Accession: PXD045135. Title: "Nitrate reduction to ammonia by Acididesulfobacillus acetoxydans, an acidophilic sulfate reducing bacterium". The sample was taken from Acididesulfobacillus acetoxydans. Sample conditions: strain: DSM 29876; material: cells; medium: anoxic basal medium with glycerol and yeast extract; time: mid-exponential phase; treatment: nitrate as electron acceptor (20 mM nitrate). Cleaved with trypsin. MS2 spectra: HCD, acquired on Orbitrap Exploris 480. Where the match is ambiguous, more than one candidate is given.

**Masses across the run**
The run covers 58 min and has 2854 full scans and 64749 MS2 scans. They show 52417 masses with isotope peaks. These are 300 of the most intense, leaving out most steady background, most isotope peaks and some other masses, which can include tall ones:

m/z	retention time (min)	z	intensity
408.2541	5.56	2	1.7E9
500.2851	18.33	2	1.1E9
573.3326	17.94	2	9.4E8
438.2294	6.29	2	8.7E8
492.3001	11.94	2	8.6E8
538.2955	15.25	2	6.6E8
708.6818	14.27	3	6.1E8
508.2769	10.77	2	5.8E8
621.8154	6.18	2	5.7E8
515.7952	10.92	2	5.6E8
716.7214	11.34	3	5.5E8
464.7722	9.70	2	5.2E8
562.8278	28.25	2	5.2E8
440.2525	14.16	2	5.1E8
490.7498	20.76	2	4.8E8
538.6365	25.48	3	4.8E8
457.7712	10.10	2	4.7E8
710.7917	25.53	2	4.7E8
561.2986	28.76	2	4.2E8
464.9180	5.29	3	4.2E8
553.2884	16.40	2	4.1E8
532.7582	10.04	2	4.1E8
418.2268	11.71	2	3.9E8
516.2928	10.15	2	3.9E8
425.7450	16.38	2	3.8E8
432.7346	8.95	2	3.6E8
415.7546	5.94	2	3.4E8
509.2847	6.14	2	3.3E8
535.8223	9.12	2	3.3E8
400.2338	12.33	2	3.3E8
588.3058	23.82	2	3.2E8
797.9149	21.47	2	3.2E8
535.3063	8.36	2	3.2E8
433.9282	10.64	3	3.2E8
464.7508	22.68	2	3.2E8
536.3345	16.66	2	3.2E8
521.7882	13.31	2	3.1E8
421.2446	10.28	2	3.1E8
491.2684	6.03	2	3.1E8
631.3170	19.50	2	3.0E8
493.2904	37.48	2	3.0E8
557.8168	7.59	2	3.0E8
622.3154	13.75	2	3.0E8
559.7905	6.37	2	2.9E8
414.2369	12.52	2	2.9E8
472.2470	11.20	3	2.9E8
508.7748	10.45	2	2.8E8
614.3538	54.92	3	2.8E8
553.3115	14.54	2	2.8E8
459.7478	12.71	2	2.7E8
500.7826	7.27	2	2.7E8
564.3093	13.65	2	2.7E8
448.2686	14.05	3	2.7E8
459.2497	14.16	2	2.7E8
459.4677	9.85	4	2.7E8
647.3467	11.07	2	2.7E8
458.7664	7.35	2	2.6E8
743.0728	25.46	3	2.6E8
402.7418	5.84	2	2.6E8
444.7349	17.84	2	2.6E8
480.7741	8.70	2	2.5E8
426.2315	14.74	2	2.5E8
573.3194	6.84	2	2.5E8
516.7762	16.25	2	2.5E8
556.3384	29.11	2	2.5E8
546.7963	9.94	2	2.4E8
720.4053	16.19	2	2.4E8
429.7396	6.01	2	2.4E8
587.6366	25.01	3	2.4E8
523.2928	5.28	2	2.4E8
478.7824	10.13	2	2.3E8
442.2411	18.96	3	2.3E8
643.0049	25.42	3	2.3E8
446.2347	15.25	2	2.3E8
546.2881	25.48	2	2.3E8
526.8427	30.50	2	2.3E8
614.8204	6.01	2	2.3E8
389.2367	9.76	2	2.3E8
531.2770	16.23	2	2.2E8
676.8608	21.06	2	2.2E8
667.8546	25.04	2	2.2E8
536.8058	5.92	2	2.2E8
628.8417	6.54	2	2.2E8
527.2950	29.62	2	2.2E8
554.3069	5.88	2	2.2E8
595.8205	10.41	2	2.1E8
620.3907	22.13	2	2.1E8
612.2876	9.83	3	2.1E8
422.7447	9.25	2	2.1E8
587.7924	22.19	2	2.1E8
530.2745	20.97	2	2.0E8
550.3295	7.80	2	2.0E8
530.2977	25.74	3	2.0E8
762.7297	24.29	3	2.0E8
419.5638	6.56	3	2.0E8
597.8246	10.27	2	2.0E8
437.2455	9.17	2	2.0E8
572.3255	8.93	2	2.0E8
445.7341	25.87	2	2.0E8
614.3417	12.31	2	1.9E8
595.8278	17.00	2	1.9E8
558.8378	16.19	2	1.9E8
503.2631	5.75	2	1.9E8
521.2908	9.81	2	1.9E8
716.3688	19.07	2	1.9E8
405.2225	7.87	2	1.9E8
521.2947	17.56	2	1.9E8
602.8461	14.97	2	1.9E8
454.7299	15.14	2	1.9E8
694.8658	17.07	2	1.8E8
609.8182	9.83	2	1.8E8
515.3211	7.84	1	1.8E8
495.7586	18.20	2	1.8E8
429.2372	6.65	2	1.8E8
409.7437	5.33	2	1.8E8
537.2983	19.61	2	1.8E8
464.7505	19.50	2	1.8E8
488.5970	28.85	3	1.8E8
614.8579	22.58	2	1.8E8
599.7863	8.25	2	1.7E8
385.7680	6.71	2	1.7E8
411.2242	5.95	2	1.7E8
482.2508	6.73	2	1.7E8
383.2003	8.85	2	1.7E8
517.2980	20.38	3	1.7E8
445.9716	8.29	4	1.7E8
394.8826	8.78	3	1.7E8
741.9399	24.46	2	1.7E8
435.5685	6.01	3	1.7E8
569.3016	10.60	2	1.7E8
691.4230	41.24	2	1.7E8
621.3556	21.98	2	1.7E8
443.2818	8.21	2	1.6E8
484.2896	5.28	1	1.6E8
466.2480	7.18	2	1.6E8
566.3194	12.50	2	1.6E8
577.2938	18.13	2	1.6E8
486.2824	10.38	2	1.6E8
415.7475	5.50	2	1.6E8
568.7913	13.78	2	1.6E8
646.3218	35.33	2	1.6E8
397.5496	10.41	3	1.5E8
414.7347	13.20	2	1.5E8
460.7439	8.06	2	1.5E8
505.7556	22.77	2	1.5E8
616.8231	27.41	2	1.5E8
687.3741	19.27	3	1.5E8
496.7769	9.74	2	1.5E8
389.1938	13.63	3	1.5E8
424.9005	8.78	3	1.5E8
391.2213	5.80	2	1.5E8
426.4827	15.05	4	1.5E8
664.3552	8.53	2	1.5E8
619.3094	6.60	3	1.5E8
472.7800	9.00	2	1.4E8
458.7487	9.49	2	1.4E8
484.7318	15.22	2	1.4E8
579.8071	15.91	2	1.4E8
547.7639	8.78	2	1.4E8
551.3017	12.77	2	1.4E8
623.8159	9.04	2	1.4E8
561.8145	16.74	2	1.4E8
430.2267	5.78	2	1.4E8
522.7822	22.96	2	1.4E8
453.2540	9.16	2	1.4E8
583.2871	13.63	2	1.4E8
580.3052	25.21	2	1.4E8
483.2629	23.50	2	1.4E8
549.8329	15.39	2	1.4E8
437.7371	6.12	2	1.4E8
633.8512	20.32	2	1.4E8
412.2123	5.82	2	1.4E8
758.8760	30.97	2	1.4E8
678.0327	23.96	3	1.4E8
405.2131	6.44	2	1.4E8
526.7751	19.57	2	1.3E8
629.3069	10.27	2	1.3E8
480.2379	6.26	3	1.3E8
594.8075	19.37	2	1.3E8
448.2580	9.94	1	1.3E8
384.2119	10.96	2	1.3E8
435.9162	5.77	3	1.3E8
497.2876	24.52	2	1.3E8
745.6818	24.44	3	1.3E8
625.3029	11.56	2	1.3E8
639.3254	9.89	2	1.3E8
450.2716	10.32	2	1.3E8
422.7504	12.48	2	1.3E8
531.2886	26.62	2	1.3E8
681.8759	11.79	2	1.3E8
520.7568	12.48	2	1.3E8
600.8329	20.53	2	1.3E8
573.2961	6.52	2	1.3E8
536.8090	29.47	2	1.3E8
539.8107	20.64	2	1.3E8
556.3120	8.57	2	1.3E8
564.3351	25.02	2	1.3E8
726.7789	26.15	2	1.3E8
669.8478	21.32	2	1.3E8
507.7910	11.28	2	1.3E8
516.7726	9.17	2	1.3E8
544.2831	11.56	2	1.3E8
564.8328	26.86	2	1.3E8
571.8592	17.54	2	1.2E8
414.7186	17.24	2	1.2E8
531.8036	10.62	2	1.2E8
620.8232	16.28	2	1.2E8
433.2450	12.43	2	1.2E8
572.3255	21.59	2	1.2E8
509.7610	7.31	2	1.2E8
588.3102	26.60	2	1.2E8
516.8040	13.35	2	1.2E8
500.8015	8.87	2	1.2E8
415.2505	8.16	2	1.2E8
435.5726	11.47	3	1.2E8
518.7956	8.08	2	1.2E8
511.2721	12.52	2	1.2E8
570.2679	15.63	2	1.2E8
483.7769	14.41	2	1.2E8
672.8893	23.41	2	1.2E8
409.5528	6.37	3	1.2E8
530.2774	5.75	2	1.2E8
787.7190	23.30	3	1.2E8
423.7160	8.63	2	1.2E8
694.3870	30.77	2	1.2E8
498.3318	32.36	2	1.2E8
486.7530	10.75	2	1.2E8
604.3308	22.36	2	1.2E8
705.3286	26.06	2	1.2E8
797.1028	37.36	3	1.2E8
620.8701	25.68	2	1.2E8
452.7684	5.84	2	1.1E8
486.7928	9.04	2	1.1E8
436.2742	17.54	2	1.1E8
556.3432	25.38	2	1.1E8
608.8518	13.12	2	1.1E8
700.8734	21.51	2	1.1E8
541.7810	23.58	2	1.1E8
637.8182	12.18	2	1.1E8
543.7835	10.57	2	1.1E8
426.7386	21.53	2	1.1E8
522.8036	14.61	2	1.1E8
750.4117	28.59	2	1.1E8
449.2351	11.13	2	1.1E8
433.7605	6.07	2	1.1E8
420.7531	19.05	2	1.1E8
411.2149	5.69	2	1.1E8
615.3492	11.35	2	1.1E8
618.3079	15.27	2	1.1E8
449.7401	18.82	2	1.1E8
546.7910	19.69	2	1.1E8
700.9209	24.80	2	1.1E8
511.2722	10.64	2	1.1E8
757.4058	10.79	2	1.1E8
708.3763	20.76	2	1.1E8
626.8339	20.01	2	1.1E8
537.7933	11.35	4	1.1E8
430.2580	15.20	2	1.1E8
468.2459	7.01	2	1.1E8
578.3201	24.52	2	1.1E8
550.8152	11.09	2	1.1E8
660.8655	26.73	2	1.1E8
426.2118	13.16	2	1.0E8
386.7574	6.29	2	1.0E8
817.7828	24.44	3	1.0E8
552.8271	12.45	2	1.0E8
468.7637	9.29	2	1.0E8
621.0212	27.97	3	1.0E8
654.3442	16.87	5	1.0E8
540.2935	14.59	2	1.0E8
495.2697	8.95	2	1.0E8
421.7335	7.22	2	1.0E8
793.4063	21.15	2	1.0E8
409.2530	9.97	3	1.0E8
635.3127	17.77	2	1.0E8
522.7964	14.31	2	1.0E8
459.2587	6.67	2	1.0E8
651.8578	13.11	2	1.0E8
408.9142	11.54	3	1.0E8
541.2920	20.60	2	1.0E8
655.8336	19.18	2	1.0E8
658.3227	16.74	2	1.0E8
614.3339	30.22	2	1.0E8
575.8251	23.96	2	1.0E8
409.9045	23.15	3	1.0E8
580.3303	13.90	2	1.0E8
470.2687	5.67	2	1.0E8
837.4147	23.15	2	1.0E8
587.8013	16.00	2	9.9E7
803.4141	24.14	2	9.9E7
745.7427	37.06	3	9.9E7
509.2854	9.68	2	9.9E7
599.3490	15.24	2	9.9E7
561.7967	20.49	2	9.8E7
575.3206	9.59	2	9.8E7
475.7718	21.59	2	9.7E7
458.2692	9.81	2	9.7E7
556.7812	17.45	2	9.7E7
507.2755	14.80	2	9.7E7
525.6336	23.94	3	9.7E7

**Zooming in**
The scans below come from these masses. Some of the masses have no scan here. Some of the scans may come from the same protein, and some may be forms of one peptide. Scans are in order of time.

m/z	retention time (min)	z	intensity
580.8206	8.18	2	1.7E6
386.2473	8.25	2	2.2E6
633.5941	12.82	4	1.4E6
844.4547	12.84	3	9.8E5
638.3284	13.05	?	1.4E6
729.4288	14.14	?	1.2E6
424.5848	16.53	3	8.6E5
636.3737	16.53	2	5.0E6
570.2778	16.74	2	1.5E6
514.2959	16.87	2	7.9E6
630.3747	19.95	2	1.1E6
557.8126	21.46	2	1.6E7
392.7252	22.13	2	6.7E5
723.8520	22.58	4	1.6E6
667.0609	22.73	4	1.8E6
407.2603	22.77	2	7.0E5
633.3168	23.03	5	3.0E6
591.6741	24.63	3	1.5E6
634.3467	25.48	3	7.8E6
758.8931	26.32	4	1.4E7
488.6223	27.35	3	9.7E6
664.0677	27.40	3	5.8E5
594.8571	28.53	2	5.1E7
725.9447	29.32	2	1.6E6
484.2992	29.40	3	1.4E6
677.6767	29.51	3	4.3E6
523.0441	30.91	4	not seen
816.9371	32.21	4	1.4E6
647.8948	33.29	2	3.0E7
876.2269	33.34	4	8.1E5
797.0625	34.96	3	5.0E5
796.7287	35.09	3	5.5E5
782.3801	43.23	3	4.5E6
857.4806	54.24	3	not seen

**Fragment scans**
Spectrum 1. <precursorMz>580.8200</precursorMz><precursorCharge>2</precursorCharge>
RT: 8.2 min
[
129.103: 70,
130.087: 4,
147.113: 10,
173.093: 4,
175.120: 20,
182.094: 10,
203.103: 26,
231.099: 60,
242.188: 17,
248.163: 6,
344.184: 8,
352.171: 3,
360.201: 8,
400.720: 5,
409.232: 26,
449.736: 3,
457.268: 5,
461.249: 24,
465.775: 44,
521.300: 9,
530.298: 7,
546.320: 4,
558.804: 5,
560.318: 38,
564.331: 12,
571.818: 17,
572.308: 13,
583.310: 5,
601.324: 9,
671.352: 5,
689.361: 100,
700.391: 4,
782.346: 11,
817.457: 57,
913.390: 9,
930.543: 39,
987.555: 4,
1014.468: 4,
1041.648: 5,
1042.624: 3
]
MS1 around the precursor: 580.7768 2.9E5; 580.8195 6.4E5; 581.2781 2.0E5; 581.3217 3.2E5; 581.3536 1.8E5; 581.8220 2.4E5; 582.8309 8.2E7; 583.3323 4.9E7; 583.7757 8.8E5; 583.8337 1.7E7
ID: TELKEVTGQR
Confidence: very high, 99%
Source protein: DNA-directed RNA polymerase subunit beta' (rpoC, A0A8S0WLQ8)
Ions assigned:
175.120 y1
203.103 a2
231.099 b2
242.188 internal LK
344.184 b3
360.201 y3
400.720 y7-NH3++
409.232 y7++
461.249 y4
465.775 y8++
530.298 y9++
560.318 y5
571.818 p-H2O++
572.308 p-NH3++
583.310 b5-H2O
601.324 b5
671.352 y6-H2O
689.361 y6
700.391 b6
817.457 y7
930.543 y8

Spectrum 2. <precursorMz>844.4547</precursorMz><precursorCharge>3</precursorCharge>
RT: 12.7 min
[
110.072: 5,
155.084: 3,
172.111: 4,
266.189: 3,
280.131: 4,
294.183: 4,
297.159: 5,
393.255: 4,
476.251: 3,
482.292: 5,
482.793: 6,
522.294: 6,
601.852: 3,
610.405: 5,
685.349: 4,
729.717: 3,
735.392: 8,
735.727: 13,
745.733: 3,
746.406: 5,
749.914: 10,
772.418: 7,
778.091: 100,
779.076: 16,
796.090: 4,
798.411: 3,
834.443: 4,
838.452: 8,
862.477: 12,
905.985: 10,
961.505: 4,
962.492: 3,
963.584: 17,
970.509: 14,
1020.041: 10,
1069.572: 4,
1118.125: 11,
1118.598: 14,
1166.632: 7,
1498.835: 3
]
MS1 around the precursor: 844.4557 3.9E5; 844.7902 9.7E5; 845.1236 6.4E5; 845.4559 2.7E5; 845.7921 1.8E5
ID: QAPPVVESPQPAETHPQGAPPLRK
Confidence: high, 90%
Source protein: ATPase, AAA-type, core (DEACI_2611, A0A8S0X5U7)
Ions assigned:
110.072 imm H
172.111 a2
280.131 b3-NH3
294.183 internal PPV
297.159 b3
393.255 internal PPVV
476.251 b5-NH3
482.292 y9++
482.793 y9++ isotope
522.294 internal PPVVE
610.405 y5
749.914 y14++
778.091 y22+++
838.452 p-H2O+++
862.477 y16++
905.985 y17++
961.505 y18-H2O++
963.584 y9
970.509 y18++
1020.041 y19++
1069.572 y20++
1118.125 y21++
1166.632 y22++
1498.835 y14

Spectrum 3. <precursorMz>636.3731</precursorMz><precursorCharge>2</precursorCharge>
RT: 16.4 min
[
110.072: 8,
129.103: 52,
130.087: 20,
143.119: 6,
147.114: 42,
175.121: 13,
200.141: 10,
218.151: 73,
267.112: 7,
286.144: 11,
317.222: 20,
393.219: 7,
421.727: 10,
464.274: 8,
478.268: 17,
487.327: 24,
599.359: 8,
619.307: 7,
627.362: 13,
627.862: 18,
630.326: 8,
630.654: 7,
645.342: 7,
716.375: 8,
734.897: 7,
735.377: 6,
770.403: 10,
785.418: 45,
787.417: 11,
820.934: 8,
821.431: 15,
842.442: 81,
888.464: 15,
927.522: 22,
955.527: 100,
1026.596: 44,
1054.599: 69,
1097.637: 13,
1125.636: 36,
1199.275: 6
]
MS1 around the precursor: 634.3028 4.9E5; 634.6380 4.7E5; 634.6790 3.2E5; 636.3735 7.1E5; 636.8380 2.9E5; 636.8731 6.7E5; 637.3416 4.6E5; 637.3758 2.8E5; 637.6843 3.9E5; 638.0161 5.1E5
ID: RILSEADGLVAK
Confidence: very high, 99%
Source protein: DNA-directed RNA polymerase subunit beta' (rpoC, A0A8S0WLQ8)
Ions assigned:
129.103 y1-H2O
130.087 y1-NH3
147.114 y1
200.141 y2-H2O
218.151 y2
286.144 internal DGL
317.222 y3
393.219 b7++
421.727 b8++
478.268 b9++
487.327 y5
599.359 b5
627.362 p-H2O++
627.862 p-NH3++
785.418 b7
842.442 b8
955.527 b9
1026.596 a10
1054.599 b10
1097.637 y11-H2O
1125.636 b11

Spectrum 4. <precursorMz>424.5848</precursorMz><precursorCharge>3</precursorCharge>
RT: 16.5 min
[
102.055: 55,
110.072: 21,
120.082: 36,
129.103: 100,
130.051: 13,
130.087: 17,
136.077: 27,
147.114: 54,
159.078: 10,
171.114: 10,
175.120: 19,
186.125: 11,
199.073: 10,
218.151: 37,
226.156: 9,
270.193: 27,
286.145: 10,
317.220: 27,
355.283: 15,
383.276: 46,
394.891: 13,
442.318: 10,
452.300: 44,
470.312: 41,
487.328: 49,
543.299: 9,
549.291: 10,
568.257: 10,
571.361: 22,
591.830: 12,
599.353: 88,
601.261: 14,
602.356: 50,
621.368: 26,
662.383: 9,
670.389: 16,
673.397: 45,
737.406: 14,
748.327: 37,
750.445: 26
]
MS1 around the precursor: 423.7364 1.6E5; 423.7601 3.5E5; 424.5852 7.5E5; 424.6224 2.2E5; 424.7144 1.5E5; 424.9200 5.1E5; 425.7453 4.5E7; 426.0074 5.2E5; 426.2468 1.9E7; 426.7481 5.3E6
Same neutral mass as scan 3, in a different charge state and at about the same time. Shared peaks include scan 3's b5, y1, y2, y3 and y5.
ID: RILSEADGLVAK
Confidence: very high, 99%
Source protein: DNA-directed RNA polymerase subunit beta' (rpoC, A0A8S0WLQ8)
Ions assigned:
102.055 imm E
129.103 y1-H2O
130.087 y1-NH3
147.114 y1
171.114 internal GL
218.151 y2
270.193 b2
317.220 y3
355.283 a3
383.276 b3
442.318 a4
452.300 b4-H2O
470.312 b4
487.328 y5
571.361 a5
599.353 b5
602.356 y6
670.389 b6
673.397 y7

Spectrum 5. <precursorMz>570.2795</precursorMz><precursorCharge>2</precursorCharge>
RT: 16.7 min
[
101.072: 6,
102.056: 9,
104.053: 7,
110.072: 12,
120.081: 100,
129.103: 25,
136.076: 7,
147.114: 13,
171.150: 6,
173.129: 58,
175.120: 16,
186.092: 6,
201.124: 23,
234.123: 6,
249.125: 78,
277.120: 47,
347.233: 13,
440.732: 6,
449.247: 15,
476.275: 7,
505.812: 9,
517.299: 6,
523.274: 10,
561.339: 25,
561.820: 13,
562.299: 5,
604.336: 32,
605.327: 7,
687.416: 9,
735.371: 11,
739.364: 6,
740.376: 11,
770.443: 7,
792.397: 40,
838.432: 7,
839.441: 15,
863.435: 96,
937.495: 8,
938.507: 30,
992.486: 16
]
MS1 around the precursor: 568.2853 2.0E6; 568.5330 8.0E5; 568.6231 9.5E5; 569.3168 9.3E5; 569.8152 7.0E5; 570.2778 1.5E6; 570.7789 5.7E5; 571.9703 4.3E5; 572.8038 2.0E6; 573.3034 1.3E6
ID: FEAGMGAESIK
Confidence: very high, 99%
Source protein: DNA-directed RNA polymerase subunit beta' (rpoC, A0A8S0WLQ8)
Ions assigned:
102.056 imm E
104.053 imm M
120.081 imm F
129.103 y1-H2O
147.114 y1
173.129 internal SI-CO
201.124 internal SI
249.125 a2
277.120 b2
347.233 y3
476.275 y4
604.336 y6
735.371 y7
792.397 y8
863.435 y9
992.486 y10

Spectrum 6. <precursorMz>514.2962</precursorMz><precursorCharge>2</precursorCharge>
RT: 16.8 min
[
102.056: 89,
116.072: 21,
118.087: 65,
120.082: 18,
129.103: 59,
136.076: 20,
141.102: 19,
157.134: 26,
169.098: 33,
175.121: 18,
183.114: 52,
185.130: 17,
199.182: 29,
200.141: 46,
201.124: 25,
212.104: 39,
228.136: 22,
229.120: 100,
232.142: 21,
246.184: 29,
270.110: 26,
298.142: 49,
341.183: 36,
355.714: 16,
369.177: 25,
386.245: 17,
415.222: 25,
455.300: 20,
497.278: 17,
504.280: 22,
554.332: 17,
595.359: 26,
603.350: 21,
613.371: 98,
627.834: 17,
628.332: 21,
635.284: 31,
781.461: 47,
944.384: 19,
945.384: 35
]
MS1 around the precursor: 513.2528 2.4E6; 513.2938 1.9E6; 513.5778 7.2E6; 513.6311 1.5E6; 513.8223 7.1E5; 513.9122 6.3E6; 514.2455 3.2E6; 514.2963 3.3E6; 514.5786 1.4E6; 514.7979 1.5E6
ID: NLKVSAPAEV
Confidence: very high, 99%
Source protein: DNA-directed RNA polymerase subunit beta' (rpoC, A0A8S0WLQ8)
Ions assigned:
102.056 imm E
118.087 y1
200.141 a2
228.136 b2
229.120 y2-H2O
298.142 internal PAE
355.714 b7++
369.177 internal APAE
386.245 internal KVSA
415.222 y4
455.300 b4
595.359 b6-H2O
613.371 b6
781.461 b8

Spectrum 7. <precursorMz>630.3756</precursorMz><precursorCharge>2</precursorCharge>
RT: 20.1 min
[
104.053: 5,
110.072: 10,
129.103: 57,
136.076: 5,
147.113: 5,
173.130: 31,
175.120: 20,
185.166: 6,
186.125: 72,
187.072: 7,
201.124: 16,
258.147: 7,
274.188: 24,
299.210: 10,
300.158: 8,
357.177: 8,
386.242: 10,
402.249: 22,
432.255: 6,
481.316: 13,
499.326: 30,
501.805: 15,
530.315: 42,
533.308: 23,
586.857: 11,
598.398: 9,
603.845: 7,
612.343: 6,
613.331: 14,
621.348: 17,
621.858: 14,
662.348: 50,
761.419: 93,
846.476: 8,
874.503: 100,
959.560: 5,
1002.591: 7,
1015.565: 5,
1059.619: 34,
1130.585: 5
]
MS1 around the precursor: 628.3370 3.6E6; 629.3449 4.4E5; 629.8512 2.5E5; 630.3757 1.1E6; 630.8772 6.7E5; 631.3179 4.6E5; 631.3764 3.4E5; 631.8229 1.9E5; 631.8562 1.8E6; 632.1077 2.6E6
ID: SLGKLVETTVGR
Confidence: very high, 99%
Source protein: DNA-directed RNA polymerase subunit beta' (rpoC, A0A8S0WLQ8)
Ions assigned:
173.130 a2
175.120 y1
186.125 internal GK
201.124 b2
258.147 b3
299.210 internal LGK
386.242 b4
432.255 y4
481.316 b5-H2O
499.326 b5
501.805 y9++
530.315 y10++
533.308 y5
586.857 y11++
598.398 b6
621.858 p-NH3++
662.348 y6
761.419 y7
874.503 y8
1002.591 y9
1059.619 y10

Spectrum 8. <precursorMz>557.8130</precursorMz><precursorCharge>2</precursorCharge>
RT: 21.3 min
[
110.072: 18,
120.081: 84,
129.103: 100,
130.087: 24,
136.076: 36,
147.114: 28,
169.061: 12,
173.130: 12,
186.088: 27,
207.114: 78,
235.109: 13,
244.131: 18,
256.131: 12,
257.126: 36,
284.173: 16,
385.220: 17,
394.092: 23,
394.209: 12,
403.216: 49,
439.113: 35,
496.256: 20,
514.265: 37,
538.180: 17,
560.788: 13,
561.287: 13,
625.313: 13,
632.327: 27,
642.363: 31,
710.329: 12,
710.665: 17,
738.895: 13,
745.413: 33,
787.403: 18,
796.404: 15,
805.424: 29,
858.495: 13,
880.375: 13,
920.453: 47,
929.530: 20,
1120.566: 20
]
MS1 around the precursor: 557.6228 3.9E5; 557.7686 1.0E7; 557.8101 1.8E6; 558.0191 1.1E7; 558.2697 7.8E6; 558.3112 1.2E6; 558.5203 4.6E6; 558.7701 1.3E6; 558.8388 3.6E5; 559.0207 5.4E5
ID: GQAIIAEIDGK
Confidence: very high, 99%
Source protein: DNA-directed RNA polymerase subunit beta' (rpoC, A0A8S0WLQ8)
Ions assigned:
129.103 y1-H2O
130.087 y1-NH3
147.114 y1
169.061 b2-NH3
186.088 b2
257.126 b3
561.287 y5
632.327 y6
745.413 y7
858.495 y8
929.530 y9

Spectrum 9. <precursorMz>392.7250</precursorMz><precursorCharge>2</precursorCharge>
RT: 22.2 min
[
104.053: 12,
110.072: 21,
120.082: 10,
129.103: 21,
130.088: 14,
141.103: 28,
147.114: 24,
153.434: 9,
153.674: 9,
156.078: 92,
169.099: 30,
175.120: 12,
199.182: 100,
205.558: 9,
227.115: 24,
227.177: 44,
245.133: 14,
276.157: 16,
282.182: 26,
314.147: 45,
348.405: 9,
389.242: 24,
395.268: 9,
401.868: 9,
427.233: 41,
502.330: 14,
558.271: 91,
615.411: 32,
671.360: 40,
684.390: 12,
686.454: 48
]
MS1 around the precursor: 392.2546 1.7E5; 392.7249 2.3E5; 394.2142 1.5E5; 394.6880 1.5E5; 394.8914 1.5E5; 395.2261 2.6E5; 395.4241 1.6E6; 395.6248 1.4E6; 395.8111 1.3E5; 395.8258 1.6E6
ID: LLMLSAH
Confidence: very high, 99%
Source protein: DNA-directed RNA polymerase subunit beta' (rpoC, A0A8S0WLQ8)
Ions assigned:
104.053 imm M
110.072 imm H
156.078 y1
199.182 a2
227.115 y2
227.177 b2
245.133 internal LM
314.147 y3
427.233 y4
558.271 y5
671.360 y6

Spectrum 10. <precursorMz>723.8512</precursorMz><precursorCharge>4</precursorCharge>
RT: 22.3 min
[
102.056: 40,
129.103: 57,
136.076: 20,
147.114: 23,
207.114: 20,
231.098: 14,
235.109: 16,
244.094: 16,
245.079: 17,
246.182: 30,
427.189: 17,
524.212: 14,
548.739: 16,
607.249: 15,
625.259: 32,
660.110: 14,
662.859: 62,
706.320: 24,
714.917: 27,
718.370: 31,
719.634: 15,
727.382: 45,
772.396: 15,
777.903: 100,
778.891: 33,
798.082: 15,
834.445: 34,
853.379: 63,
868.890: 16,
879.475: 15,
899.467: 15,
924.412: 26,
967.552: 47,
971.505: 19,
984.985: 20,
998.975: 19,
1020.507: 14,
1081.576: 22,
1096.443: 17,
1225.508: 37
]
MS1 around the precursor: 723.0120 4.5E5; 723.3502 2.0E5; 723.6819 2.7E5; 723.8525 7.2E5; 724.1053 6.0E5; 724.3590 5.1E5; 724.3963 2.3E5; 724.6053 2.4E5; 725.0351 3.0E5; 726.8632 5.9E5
ID: VHDGDTVEAGDELTEGSVNPHDMLKVK
Confidence: very high, 99%
Source protein: DNA-directed RNA polymerase subunit beta' (rpoC, A0A8S0WLQ8)
Ions assigned:
102.056 imm E
129.103 y1-H2O
147.114 y1
231.098 internal TE
244.094 internal AGD
245.079 internal DE
246.182 y2
427.189 b8++
524.212 b5
548.739 b11++
607.249 b6-H2O
625.259 b6
662.859 y12++
706.320 b7-H2O
718.370 y13-H2O++
727.382 y13++
777.903 y14++
834.445 y15++
853.379 b8
924.412 b9
967.552 y8
984.985 y18++
1020.507 y19++
1081.576 y9
1096.443 b11
1225.508 b12

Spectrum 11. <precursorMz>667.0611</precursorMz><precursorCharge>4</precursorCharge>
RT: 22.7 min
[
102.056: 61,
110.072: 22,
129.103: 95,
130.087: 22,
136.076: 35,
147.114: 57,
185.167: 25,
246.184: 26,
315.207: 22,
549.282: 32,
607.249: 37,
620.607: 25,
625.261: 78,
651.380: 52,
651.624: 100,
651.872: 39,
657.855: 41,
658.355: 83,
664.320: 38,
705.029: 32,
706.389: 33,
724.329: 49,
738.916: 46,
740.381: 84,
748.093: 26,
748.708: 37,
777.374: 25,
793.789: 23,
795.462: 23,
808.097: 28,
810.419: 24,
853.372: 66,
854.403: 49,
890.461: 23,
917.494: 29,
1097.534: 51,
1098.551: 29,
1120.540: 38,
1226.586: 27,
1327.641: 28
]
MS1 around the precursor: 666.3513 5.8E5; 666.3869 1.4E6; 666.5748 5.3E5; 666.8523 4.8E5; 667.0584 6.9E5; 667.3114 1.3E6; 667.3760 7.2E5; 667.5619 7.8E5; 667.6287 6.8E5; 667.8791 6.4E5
Against scan 10, this peptide measures about 227.16 Da lighter. Shared peaks include that scan's b6, b8 and y1. Shifted by that mass, divided by the ion's charge: scan 10's y8 to 740.381 (y6 here), y12++ to 549.282 (y10++ here), y14++ to 664.320 (y12++ here).
ID: VHDGDTVEAGDELTEGSVNPHDMLK
Confidence: high, 90%
Source protein: DNA-directed RNA polymerase subunit beta' (rpoC, A0A8S0WLQ8)
Ions assigned:
102.056 imm E
110.072 imm H
129.103 y1-H2O
130.087 y1-NH3
147.114 y1
549.282 y10++
607.249 b6-H2O
625.261 b6
664.320 y12++
724.329 b7
740.381 y6
853.372 b8
1097.534 y10
1226.586 y11
1327.641 y12

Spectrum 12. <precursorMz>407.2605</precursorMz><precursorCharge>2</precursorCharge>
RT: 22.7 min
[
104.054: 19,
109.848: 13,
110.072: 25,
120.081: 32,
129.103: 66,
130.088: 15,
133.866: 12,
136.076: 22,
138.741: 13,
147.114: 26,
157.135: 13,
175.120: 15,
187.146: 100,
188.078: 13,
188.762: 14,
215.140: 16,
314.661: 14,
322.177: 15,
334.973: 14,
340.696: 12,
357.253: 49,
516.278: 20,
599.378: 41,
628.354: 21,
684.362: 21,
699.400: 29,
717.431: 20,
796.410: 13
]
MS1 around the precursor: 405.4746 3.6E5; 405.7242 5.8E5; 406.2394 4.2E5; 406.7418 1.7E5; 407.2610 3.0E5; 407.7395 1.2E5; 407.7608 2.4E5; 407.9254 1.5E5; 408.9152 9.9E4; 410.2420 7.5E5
ID: TIELPIK
Confidence: moderate, 80%
Source protein: DNA-directed RNA polymerase subunit beta' (rpoC, A0A8S0WLQ8), if the peptide is right
Ions assigned:
129.103 y1-H2O
130.088 y1-NH3
147.114 y1
187.146 a2
215.140 b2
357.253 y3
599.378 y5

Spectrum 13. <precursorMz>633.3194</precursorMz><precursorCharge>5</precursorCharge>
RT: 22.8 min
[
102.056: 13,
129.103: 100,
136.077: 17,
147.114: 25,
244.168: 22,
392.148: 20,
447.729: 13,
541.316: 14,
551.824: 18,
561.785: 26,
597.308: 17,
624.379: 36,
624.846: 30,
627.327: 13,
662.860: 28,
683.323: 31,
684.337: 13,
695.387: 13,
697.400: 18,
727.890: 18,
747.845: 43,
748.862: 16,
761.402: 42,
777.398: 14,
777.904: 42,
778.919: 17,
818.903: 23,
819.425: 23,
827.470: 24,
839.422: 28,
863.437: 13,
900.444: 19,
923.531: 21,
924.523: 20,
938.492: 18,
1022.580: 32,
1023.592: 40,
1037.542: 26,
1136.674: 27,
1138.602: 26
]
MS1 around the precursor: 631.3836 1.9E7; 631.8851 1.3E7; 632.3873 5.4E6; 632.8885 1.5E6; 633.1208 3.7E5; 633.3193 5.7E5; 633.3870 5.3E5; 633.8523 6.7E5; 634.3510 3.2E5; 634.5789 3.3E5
ID: LRVHDGDTVEAGDELTEGSVNPHDMLKVK at M+1
Confidence: high, 90%
Source protein: DNA-directed RNA polymerase subunit beta' (rpoC, A0A8S0WLQ8)
Ions assigned:
102.056 imm E
129.103 y1-H2O
147.114 y1
447.729 b8++
561.785 b10++
597.308 b11++
662.860 y12++
683.323 b13++
747.845 b14++
777.904 y14++

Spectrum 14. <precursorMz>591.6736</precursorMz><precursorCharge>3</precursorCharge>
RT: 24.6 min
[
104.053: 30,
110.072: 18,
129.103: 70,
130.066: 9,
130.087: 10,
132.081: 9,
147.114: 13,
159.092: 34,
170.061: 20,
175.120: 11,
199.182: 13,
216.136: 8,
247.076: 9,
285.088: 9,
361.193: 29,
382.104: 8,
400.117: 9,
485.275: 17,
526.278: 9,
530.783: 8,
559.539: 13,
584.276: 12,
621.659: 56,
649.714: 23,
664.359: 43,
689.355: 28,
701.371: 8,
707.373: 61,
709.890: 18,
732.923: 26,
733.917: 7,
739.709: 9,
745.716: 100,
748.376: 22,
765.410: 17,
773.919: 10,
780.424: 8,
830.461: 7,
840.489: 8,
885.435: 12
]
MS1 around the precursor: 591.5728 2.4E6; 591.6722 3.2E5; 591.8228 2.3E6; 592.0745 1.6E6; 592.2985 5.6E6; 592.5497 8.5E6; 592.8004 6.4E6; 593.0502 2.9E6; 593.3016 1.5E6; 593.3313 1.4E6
ID: ILQGLLHLHPYAGNAR
Confidence: high, 90%
Source protein: ATPase, AAA-type, core (DEACI_2611, A0A8S0X5U7)
Ions assigned:
110.072 imm H
175.120 y1
199.182 a2
701.371 y13-NH3++
709.890 y13++
748.376 y7
765.410 y14-NH3++
773.919 y14++
830.461 y15++
885.435 y8

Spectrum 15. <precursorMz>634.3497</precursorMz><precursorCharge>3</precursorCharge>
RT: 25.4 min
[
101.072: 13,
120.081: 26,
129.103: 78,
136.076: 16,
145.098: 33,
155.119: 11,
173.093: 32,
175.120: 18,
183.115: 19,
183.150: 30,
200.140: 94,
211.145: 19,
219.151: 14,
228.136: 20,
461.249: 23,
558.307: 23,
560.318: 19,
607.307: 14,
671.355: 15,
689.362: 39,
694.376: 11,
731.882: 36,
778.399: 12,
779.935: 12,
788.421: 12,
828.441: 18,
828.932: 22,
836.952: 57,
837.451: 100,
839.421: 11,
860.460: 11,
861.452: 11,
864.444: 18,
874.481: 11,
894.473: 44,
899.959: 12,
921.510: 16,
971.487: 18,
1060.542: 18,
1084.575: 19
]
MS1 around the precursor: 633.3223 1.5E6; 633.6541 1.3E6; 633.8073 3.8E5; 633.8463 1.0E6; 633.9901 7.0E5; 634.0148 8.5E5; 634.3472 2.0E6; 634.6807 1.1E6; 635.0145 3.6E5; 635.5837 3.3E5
Compared with scan 1, this peptide measures about 740.40 Da heavier. Recurring here: scan 1's y1, y4, y5 and y6. Moved by the same mass: scan 1's b2 to 971.487 (b8 here), b3 to 1084.575 (b9 here).
ID: LNDELRTELKEVTGQR
Confidence: high, 90%
Source protein: DNA-directed RNA polymerase subunit beta' (rpoC, A0A8S0WLQ8)
Ions assigned:
101.072 imm Q
175.120 y1
200.140 a2
228.136 b2
461.249 y4
560.318 y5
671.355 b11++
689.362 y6
779.935 y13++
828.441 y14-H2O++
828.932 y14-NH3++
837.451 y14++
894.473 y15++
971.487 b8
1084.575 b9

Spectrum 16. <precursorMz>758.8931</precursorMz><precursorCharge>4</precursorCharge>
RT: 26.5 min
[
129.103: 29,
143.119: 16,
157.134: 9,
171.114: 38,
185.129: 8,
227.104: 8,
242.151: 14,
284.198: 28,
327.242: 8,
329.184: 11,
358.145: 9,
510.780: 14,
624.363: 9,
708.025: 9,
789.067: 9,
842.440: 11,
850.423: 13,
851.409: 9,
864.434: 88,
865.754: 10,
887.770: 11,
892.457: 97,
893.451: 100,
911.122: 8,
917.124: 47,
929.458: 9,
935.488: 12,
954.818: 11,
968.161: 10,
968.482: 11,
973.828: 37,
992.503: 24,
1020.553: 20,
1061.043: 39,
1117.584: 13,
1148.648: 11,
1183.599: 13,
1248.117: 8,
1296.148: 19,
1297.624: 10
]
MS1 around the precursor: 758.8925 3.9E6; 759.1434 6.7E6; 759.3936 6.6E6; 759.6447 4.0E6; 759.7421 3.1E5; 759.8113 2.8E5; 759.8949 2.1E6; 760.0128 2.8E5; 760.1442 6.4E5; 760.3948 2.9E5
ID: IGLASPEMIHNWSYGEVKKPETINYR
Confidence: very high, 99%
Source protein: DNA-directed RNA polymerase subunit beta' (rpoC, A0A8S0WLQ8)
Ions assigned:
143.119 a2
157.134 internal LA-CO
171.114 b2
185.129 internal LA
227.104 internal PE
242.151 internal GLA
284.198 b3
329.184 internal TIN
358.145 internal PEM
510.780 y8++
624.363 y10++
789.067 y19+++
842.440 y14++
864.434 y21+++
892.457 y7
893.451 y22+++
917.124 y23+++
935.488 y15++
954.818 y24+++
973.828 y25+++
992.503 y16++
1020.553 y8
1061.043 y17++
1117.584 y18++
1148.648 y9
1296.148 y21++

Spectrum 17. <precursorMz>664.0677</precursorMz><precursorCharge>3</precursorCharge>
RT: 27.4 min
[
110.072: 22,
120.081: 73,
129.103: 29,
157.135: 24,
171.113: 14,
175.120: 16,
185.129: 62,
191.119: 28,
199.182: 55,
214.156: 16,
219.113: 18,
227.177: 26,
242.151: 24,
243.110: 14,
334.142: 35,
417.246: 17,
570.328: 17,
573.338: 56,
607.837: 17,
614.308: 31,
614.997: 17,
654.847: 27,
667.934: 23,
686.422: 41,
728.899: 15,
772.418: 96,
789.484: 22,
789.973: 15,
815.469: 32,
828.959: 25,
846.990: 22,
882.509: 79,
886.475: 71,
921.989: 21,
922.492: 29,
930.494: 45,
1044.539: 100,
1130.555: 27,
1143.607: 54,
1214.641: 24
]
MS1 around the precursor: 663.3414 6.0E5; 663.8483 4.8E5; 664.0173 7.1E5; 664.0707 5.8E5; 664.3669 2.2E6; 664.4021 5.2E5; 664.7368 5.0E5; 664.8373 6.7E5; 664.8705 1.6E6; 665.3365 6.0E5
ID: IIADGGEPAVARPVLLGITK
Confidence: high, 90%
Source protein: DNA-directed RNA polymerase subunit beta' (rpoC, A0A8S0WLQ8)
Ions assigned:
129.103 y1-H2O
199.182 a2
227.177 b2
667.934 y13++
789.484 y16++
815.469 b17++
846.990 y17++
882.509 y18++
Probable second peptide in the scan: IAVNDELGVLER (2+), giving y1 175.120, b2 185.129, y3 417.246, y5 573.338, y6 686.422, y8 930.494, y9 1044.539, y10 1143.607, y11 1214.641

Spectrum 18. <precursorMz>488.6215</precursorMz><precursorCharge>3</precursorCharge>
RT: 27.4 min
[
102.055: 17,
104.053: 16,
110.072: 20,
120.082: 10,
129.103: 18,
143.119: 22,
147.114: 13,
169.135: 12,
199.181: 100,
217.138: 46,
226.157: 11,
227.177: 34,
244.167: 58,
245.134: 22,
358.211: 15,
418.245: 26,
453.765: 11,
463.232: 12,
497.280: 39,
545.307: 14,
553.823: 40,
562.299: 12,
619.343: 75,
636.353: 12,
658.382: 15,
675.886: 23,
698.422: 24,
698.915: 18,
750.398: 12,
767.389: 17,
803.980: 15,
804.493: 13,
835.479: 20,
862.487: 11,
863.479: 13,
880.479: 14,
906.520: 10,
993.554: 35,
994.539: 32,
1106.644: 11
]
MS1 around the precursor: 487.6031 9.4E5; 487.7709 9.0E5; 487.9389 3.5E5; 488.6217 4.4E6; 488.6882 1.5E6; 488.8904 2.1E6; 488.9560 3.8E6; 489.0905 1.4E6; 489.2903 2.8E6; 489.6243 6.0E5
Relative to scan 9, this peptide measures about 679.41 Da heavier. Shared peaks include scan 9's b2. Moved by the same mass: that scan's y1 to 835.479 (y7 here), y2 to 906.520 (y8 here).
ID: LLMLSAHNILNPK
Confidence: very high, 99%
Source protein: DNA-directed RNA polymerase subunit beta' (rpoC, A0A8S0WLQ8)
Ions assigned:
104.053 imm M
110.072 imm H
129.103 y1-H2O
147.114 y1
199.181 a2
217.138 internal LM-CO
226.157 y2-H2O
227.177 b2
244.167 y2
245.134 internal LM
418.245 y7++
453.765 y8++
497.280 b9++
545.307 b10-NH3++
553.823 b10++
619.343 y11++
675.886 y12++
698.422 y6
835.479 y7
880.479 b8
906.520 y8
993.554 b9
1106.644 b10

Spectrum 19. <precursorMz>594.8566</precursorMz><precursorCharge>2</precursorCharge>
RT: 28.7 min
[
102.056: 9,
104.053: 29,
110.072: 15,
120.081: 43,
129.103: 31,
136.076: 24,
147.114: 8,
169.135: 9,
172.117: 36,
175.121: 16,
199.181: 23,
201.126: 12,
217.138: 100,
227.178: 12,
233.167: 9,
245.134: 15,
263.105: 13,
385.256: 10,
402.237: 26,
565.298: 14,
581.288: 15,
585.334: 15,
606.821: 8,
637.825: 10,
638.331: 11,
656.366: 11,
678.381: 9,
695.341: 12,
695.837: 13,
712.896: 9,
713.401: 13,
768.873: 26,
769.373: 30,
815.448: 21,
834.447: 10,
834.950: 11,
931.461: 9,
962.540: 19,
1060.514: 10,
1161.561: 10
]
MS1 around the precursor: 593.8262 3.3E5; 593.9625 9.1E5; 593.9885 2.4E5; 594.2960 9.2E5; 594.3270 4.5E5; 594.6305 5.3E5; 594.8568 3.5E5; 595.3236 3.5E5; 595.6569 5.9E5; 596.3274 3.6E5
ID: ILFNSVIPTGK
Confidence: high, 90%
Source protein: DNA-directed RNA polymerase subunit beta' (rpoC, A0A8S0WLQ8)
Ions assigned:
120.081 imm F
129.103 y1-H2O
147.114 y1
199.181 a2
227.178 b2
402.237 y4
656.366 b6-H2O
815.448 y8
962.540 y9

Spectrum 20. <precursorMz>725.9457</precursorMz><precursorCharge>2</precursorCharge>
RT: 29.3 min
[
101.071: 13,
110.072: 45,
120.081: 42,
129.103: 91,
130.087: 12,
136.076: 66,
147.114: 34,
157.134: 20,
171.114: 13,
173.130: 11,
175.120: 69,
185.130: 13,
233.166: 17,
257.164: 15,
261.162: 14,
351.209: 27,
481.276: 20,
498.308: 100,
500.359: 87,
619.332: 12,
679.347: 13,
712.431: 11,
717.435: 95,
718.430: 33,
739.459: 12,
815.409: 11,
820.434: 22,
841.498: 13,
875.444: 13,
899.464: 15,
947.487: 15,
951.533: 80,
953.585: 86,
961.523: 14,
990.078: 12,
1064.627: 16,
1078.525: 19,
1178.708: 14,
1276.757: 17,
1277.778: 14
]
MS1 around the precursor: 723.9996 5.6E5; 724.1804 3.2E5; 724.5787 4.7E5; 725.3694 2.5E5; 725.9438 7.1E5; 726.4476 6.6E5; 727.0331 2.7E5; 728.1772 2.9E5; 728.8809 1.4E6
ID: RLLDLGAPDIIVR
Confidence: high, 90%
Source protein: DNA-directed RNA polymerase subunit beta' (rpoC, A0A8S0WLQ8)
Ions assigned:
171.114 internal LG
175.120 y1
257.164 y2-NH3
481.276 b4-NH3
498.308 b4
500.359 y4
712.431 y6
717.435 p-NH3++
739.459 b7
951.533 b9
953.585 y9
1064.627 b10
1276.757 b12

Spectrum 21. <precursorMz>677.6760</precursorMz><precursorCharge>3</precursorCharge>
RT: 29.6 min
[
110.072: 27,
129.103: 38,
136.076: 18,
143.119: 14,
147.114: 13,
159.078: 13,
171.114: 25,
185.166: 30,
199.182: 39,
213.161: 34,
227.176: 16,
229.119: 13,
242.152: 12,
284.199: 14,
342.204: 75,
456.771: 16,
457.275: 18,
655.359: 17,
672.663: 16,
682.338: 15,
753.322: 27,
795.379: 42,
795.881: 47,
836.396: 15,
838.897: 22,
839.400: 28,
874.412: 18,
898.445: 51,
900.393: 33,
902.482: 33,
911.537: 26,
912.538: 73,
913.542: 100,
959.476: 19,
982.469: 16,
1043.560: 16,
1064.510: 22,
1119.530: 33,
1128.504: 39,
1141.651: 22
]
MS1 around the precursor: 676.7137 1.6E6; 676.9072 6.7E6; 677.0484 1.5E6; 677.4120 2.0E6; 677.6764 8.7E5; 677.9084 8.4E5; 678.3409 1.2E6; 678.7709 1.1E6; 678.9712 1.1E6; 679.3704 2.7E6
Relative to scan 16, this peptide measures about 1001.54 Da lighter. Recurring here: scan 16's b2 and b3. Shifted by that mass, divided by the ion's charge: that scan's y9 to 147.114 (y1 here), y21++ to 795.379 (y13++ here).
ID: IGLASPEMIHNWSYGEVK
Confidence: very high, 99%
Source protein: DNA-directed RNA polymerase subunit beta' (rpoC, A0A8S0WLQ8)
Ions assigned:
110.072 imm H
129.103 y1-H2O
136.076 imm Y
143.119 a2
147.114 y1
171.114 b2
242.152 internal GLA
284.199 b3
682.338 y6
795.379 y13++
795.881 y13++ isotope
838.897 y14++
839.400 y14++ isotope
874.412 y15++
959.476 y17++
982.469 y8
1119.530 y9
Probable second peptide in the scan: ILDLFEM[+15.9949]SAGSR (2+), giving b2 227.176, b3 342.204, y7 753.322, y8 900.393, y10 1128.504

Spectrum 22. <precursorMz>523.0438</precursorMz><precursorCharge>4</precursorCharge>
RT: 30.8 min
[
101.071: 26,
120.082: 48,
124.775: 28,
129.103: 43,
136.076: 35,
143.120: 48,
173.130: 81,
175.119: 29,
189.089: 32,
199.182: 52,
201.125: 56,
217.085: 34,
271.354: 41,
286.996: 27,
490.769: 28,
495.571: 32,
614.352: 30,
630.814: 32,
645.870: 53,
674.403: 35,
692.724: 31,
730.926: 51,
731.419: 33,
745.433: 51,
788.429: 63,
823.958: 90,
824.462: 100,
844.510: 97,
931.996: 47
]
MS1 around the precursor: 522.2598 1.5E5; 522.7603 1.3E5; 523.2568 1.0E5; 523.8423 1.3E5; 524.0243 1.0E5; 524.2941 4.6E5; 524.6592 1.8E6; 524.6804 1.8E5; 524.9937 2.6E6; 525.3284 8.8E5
ID: ILSEADGLVAKIEQQYRR
Confidence: high, 90%
Source protein: DNA-directed RNA polymerase subunit beta' (rpoC, A0A8S0WLQ8)
Ions assigned:
101.071 imm Q
136.076 imm Y
175.119 y1
199.182 a2
645.870 y10++
730.926 y12++
788.429 y13++
823.958 y14++
824.462 y14++ isotope
931.996 y16++

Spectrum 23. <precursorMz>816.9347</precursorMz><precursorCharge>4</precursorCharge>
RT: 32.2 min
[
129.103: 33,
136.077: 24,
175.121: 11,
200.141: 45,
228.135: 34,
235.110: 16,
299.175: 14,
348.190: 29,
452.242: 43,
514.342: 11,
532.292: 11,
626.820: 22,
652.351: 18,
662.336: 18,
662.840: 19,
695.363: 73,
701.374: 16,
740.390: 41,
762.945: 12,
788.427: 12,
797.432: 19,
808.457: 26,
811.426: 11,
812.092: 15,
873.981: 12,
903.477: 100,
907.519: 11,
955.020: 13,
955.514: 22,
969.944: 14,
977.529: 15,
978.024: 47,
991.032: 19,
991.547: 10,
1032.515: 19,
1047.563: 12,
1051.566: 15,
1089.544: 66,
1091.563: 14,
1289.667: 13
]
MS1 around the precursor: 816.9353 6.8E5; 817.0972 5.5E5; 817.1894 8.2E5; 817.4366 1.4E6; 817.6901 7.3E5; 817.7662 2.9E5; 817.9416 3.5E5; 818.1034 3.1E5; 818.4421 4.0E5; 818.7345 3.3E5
ID: NLATGRPVEQGEAVGIIAAQSIGEPGTQLTMR
Confidence: high, 90%
Source protein: DNA-directed RNA polymerase subunit beta' (rpoC, A0A8S0WLQ8)
Ions assigned:
175.121 y1
200.141 a2
228.135 b2
299.175 b3
452.242 y8++
626.820 b12++
662.336 b13++
662.840 b13++ isotope
740.390 b15++
788.427 y7-H2O
903.477 y8
1032.515 y9
1089.544 y10
1091.563 y22-NH3++
1289.667 y12

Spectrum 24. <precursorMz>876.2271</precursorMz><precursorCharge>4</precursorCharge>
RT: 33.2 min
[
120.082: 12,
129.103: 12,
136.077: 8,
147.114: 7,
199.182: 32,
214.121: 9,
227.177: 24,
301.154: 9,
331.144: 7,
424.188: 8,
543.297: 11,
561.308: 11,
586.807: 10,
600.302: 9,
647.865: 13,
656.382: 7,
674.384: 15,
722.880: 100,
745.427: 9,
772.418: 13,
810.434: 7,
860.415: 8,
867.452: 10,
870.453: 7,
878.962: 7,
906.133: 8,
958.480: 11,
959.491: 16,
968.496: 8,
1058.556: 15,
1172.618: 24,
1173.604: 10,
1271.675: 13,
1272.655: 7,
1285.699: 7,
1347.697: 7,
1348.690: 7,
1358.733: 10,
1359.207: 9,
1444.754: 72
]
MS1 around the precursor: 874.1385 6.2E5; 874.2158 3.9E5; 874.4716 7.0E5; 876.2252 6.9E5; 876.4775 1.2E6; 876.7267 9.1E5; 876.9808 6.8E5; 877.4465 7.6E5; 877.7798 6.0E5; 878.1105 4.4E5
ID: ILFNSVIPTGKSEPYVVNVPGGPDYINEVAGKK
Confidence: high, 90%
Source protein: DNA-directed RNA polymerase subunit beta' (rpoC, A0A8S0WLQ8)
Ions assigned:
120.082 imm F
129.103 y1-H2O
136.077 imm Y
147.114 y1
199.182 a2
214.121 internal VN
227.177 b2
301.154 internal NSV
424.188 internal PGGPD
600.302 internal PTGKSE
656.382 b6-H2O
674.384 b6
722.880 y14++
745.427 y7
772.418 y15++
870.453 y17-NH3++
878.962 y17++
1058.556 y20++
1272.655 y12-H2O
1347.697 y13
1348.690 y13 isotope
1444.754 y14

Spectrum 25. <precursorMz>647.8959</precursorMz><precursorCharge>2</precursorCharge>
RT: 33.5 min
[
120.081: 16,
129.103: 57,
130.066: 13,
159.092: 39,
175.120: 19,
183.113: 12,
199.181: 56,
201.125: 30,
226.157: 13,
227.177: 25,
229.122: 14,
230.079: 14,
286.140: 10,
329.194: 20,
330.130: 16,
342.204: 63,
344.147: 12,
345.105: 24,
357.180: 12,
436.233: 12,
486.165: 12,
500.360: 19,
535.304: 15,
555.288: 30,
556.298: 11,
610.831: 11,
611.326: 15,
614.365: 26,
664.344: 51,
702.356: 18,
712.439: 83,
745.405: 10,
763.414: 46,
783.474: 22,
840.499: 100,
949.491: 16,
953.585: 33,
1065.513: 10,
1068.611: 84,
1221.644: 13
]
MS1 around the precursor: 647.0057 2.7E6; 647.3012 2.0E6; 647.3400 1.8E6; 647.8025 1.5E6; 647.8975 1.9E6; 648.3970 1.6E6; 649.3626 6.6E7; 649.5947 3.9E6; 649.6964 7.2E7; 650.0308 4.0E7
Compared with scan 20, the neutral mass is about 156.10 Da lighter. Shared peaks include scan 20's y1, y4, y6 and y9. Shifted by that mass: scan 20's b4 to 342.204 (b3 here).
ID: LLDLGAPDIIVR
Confidence: very high, 99%
Source protein: DNA-directed RNA polymerase subunit beta' (rpoC, A0A8S0WLQ8)
Ions assigned:
175.120 y1
199.181 a2
201.125 internal LD-CO
227.177 b2
229.122 internal LD
286.140 internal DLG
342.204 b3
357.180 internal DLGA
500.360 y4
712.439 y6
783.474 y7
840.499 y8
953.585 y9
1068.611 y10

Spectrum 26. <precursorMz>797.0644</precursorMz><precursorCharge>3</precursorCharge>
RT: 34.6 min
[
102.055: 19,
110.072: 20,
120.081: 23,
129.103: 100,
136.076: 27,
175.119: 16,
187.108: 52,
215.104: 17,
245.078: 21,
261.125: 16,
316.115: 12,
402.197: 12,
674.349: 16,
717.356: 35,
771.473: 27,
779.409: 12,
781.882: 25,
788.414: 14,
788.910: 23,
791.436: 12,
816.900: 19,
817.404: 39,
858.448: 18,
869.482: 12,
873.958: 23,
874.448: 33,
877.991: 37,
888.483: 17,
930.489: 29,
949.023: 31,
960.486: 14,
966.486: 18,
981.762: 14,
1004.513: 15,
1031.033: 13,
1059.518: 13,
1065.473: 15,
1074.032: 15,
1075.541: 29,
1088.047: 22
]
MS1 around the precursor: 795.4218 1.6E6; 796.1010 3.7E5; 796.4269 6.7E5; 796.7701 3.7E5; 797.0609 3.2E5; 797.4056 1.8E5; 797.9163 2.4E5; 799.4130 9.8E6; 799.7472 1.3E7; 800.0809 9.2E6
ID: none found

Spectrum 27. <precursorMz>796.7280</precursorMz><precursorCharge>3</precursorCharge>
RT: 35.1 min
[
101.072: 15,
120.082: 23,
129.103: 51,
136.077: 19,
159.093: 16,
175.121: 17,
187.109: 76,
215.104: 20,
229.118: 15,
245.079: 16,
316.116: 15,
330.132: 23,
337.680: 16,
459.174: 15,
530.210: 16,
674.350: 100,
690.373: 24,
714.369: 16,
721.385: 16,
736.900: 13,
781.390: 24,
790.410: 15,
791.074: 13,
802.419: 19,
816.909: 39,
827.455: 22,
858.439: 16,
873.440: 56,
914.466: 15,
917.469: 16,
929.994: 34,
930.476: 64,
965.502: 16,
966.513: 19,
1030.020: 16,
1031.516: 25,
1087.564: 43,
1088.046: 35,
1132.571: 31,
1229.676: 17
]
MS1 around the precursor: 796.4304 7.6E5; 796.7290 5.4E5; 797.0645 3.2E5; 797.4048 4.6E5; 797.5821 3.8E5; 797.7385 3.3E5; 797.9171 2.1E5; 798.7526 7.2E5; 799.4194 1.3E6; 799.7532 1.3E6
ID: DVDEALLAMDSKELHLQAMMK
Confidence: high, 90%
Source protein: DNA-directed RNA polymerase subunit beta' (rpoC, A0A8S0WLQ8)
Ions assigned:
101.072 imm Q
129.103 y1-H2O
187.109 a2
215.104 b2
316.116 internal DEA
330.132 b3
459.174 b4
530.210 b5
721.385 y6
781.390 y13++
816.909 y14++
858.439 y7
873.440 y15++
929.994 y16++
965.502 y17++
1030.020 y18++
1087.564 y19++
Probable second peptide in the scan: IDEEKVLKWLTTGAQPSDTVR (3+), giving y1 175.121, b2 229.118, y6 674.350, b6 714.369, b7 827.455, y9 930.476, y10 1031.516, y11 1132.571

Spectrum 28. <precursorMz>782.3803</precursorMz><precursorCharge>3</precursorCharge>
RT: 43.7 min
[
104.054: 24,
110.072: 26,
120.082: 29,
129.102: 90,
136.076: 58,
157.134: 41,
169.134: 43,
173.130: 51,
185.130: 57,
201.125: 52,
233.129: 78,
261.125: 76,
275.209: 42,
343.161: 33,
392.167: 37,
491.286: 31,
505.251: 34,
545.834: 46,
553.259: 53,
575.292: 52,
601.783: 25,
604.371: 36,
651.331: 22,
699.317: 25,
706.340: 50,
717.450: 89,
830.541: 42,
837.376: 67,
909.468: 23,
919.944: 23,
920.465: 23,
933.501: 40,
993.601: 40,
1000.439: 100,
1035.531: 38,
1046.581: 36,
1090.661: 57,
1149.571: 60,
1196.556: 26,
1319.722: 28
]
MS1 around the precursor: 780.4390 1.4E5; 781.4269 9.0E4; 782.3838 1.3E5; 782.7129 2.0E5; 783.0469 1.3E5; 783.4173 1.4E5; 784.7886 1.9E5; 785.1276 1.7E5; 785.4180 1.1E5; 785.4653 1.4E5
ID: ALMDTLDKFNPVYMMANSGAR
Confidence: high, 90%
Source protein: DNA-directed RNA polymerase subunit beta' (rpoC, A0A8S0WLQ8)
Ions assigned:
104.054 imm M
120.082 imm F
136.076 imm Y
157.134 a2
185.130 b2
575.292 y6
706.340 y7
837.376 y8
1000.439 y9
1035.531 b9
1149.571 b10
1196.556 y11

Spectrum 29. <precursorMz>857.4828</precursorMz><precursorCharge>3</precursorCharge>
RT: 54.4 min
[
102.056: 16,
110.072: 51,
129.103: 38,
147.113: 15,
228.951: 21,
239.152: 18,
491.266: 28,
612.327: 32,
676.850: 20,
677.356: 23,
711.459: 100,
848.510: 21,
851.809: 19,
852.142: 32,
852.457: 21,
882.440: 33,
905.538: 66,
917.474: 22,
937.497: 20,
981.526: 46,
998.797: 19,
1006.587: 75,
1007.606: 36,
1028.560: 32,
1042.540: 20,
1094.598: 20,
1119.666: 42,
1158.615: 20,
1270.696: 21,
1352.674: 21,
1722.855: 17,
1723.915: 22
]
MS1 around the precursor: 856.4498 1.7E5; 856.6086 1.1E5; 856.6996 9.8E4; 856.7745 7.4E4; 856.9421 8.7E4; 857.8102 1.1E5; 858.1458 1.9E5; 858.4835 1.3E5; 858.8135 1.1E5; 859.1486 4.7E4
ID: VRPEVWDVLEEVITGHPVLLNR
Confidence: very high, 99%
Source protein: DNA-directed RNA polymerase subunit beta' (rpoC, A0A8S0WLQ8)
Ions assigned:
102.056 imm E
110.072 imm H
239.152 b2-NH3
491.266 b8++
612.327 b10++
676.850 b11++
677.356 b11++ isotope
711.459 y6
848.510 y7
851.809 p-NH3+++
852.142 p-NH3+++ isotope
882.440 b7
905.538 y8
981.526 b8
1006.587 y9
1028.560 b18++
1094.598 b9
1119.666 y10
1352.674 b11

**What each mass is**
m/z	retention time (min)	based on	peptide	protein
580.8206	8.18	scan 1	TELKEVTGQR	rpoC
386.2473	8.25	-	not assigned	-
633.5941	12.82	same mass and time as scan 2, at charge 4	QAPPVVESPQPAETHPQGAPPLRK	ATPase, AAA-type, core (A0A8S0X5U7)
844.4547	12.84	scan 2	QAPPVVESPQPAETHPQGAPPLRK	ATPase, AAA-type, core (A0A8S0X5U7)
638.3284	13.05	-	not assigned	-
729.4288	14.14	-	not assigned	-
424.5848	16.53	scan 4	RILSEADGLVAK	rpoC
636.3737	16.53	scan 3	RILSEADGLVAK	rpoC
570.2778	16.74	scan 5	FEAGMGAESIK	rpoC
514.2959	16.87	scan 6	NLKVSAPAEV	rpoC
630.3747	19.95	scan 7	SLGKLVETTVGR	rpoC
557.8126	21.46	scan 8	GQAIIAEIDGK	rpoC
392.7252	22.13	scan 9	LLMLSAH	rpoC
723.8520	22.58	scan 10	VHDGDTVEAGDELTEGSVNPHDMLKVK	rpoC
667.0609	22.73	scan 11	VHDGDTVEAGDELTEGSVNPHDMLK	rpoC
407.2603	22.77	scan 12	TIELPIK (uncertain)	rpoC, if the peptide is right
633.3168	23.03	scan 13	LRVHDGDTVEAGDELTEGSVNPHDMLKVK at M+1	rpoC
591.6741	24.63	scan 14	ILQGLLHLHPYAGNAR	ATPase, AAA-type, core (A0A8S0X5U7)
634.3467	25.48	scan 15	LNDELRTELKEVTGQR	rpoC
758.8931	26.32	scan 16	IGLASPEMIHNWSYGEVKKPETINYR	rpoC
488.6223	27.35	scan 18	LLMLSAHNILNPK	rpoC
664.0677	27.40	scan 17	IIADGGEPAVARPVLLGITK	rpoC
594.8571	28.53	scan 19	ILFNSVIPTGK	rpoC
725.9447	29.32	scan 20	RLLDLGAPDIIVR	rpoC
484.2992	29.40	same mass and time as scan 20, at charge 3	RLLDLGAPDIIVR	rpoC
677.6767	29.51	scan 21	IGLASPEMIHNWSYGEVK	rpoC
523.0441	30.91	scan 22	ILSEADGLVAKIEQQYRR	rpoC
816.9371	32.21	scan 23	NLATGRPVEQGEAVGIIAAQSIGEPGTQLTMR	rpoC
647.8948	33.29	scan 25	LLDLGAPDIIVR	rpoC
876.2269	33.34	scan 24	ILFNSVIPTGKSEPYVVNVPGGPDYINEVAGKK	rpoC
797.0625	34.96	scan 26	not assigned	-
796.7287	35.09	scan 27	DVDEALLAMDSKELHLQAMMK	rpoC
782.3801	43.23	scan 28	ALMDTLDKFNPVYMMANSGAR	rpoC
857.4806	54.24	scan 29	VRPEVWDVLEEVITGHPVLLNR	rpoC

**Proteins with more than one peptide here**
- Scans 1, 3, 4, 5, 6, 7, 8, 9, 10, 11, 13, 15, 16, 17, 18, 19, 20, 21, 22, 23, 24, 25, 27, 28 and 29: 24 peptides of DNA-directed RNA polymerase subunit beta' (rpoC, A0A8S0WLQ8). These scans cover residues 12-37, 166-176, 187-202, 270-282, 393-414, 471-483, 518-538, 541-585, 638-656, 682-702, 872-903, 933-943, 975-1003, 1071-1090 and 1147-1156 of its 1156 residues. Scan 12 may belong here too.
- Scans 2 and 14: 2 peptides of ATPase, AAA-type, core (DEACI_2611, A0A8S0X5U7). These scans cover residues 12-35 and 272-287 of its 328 residues.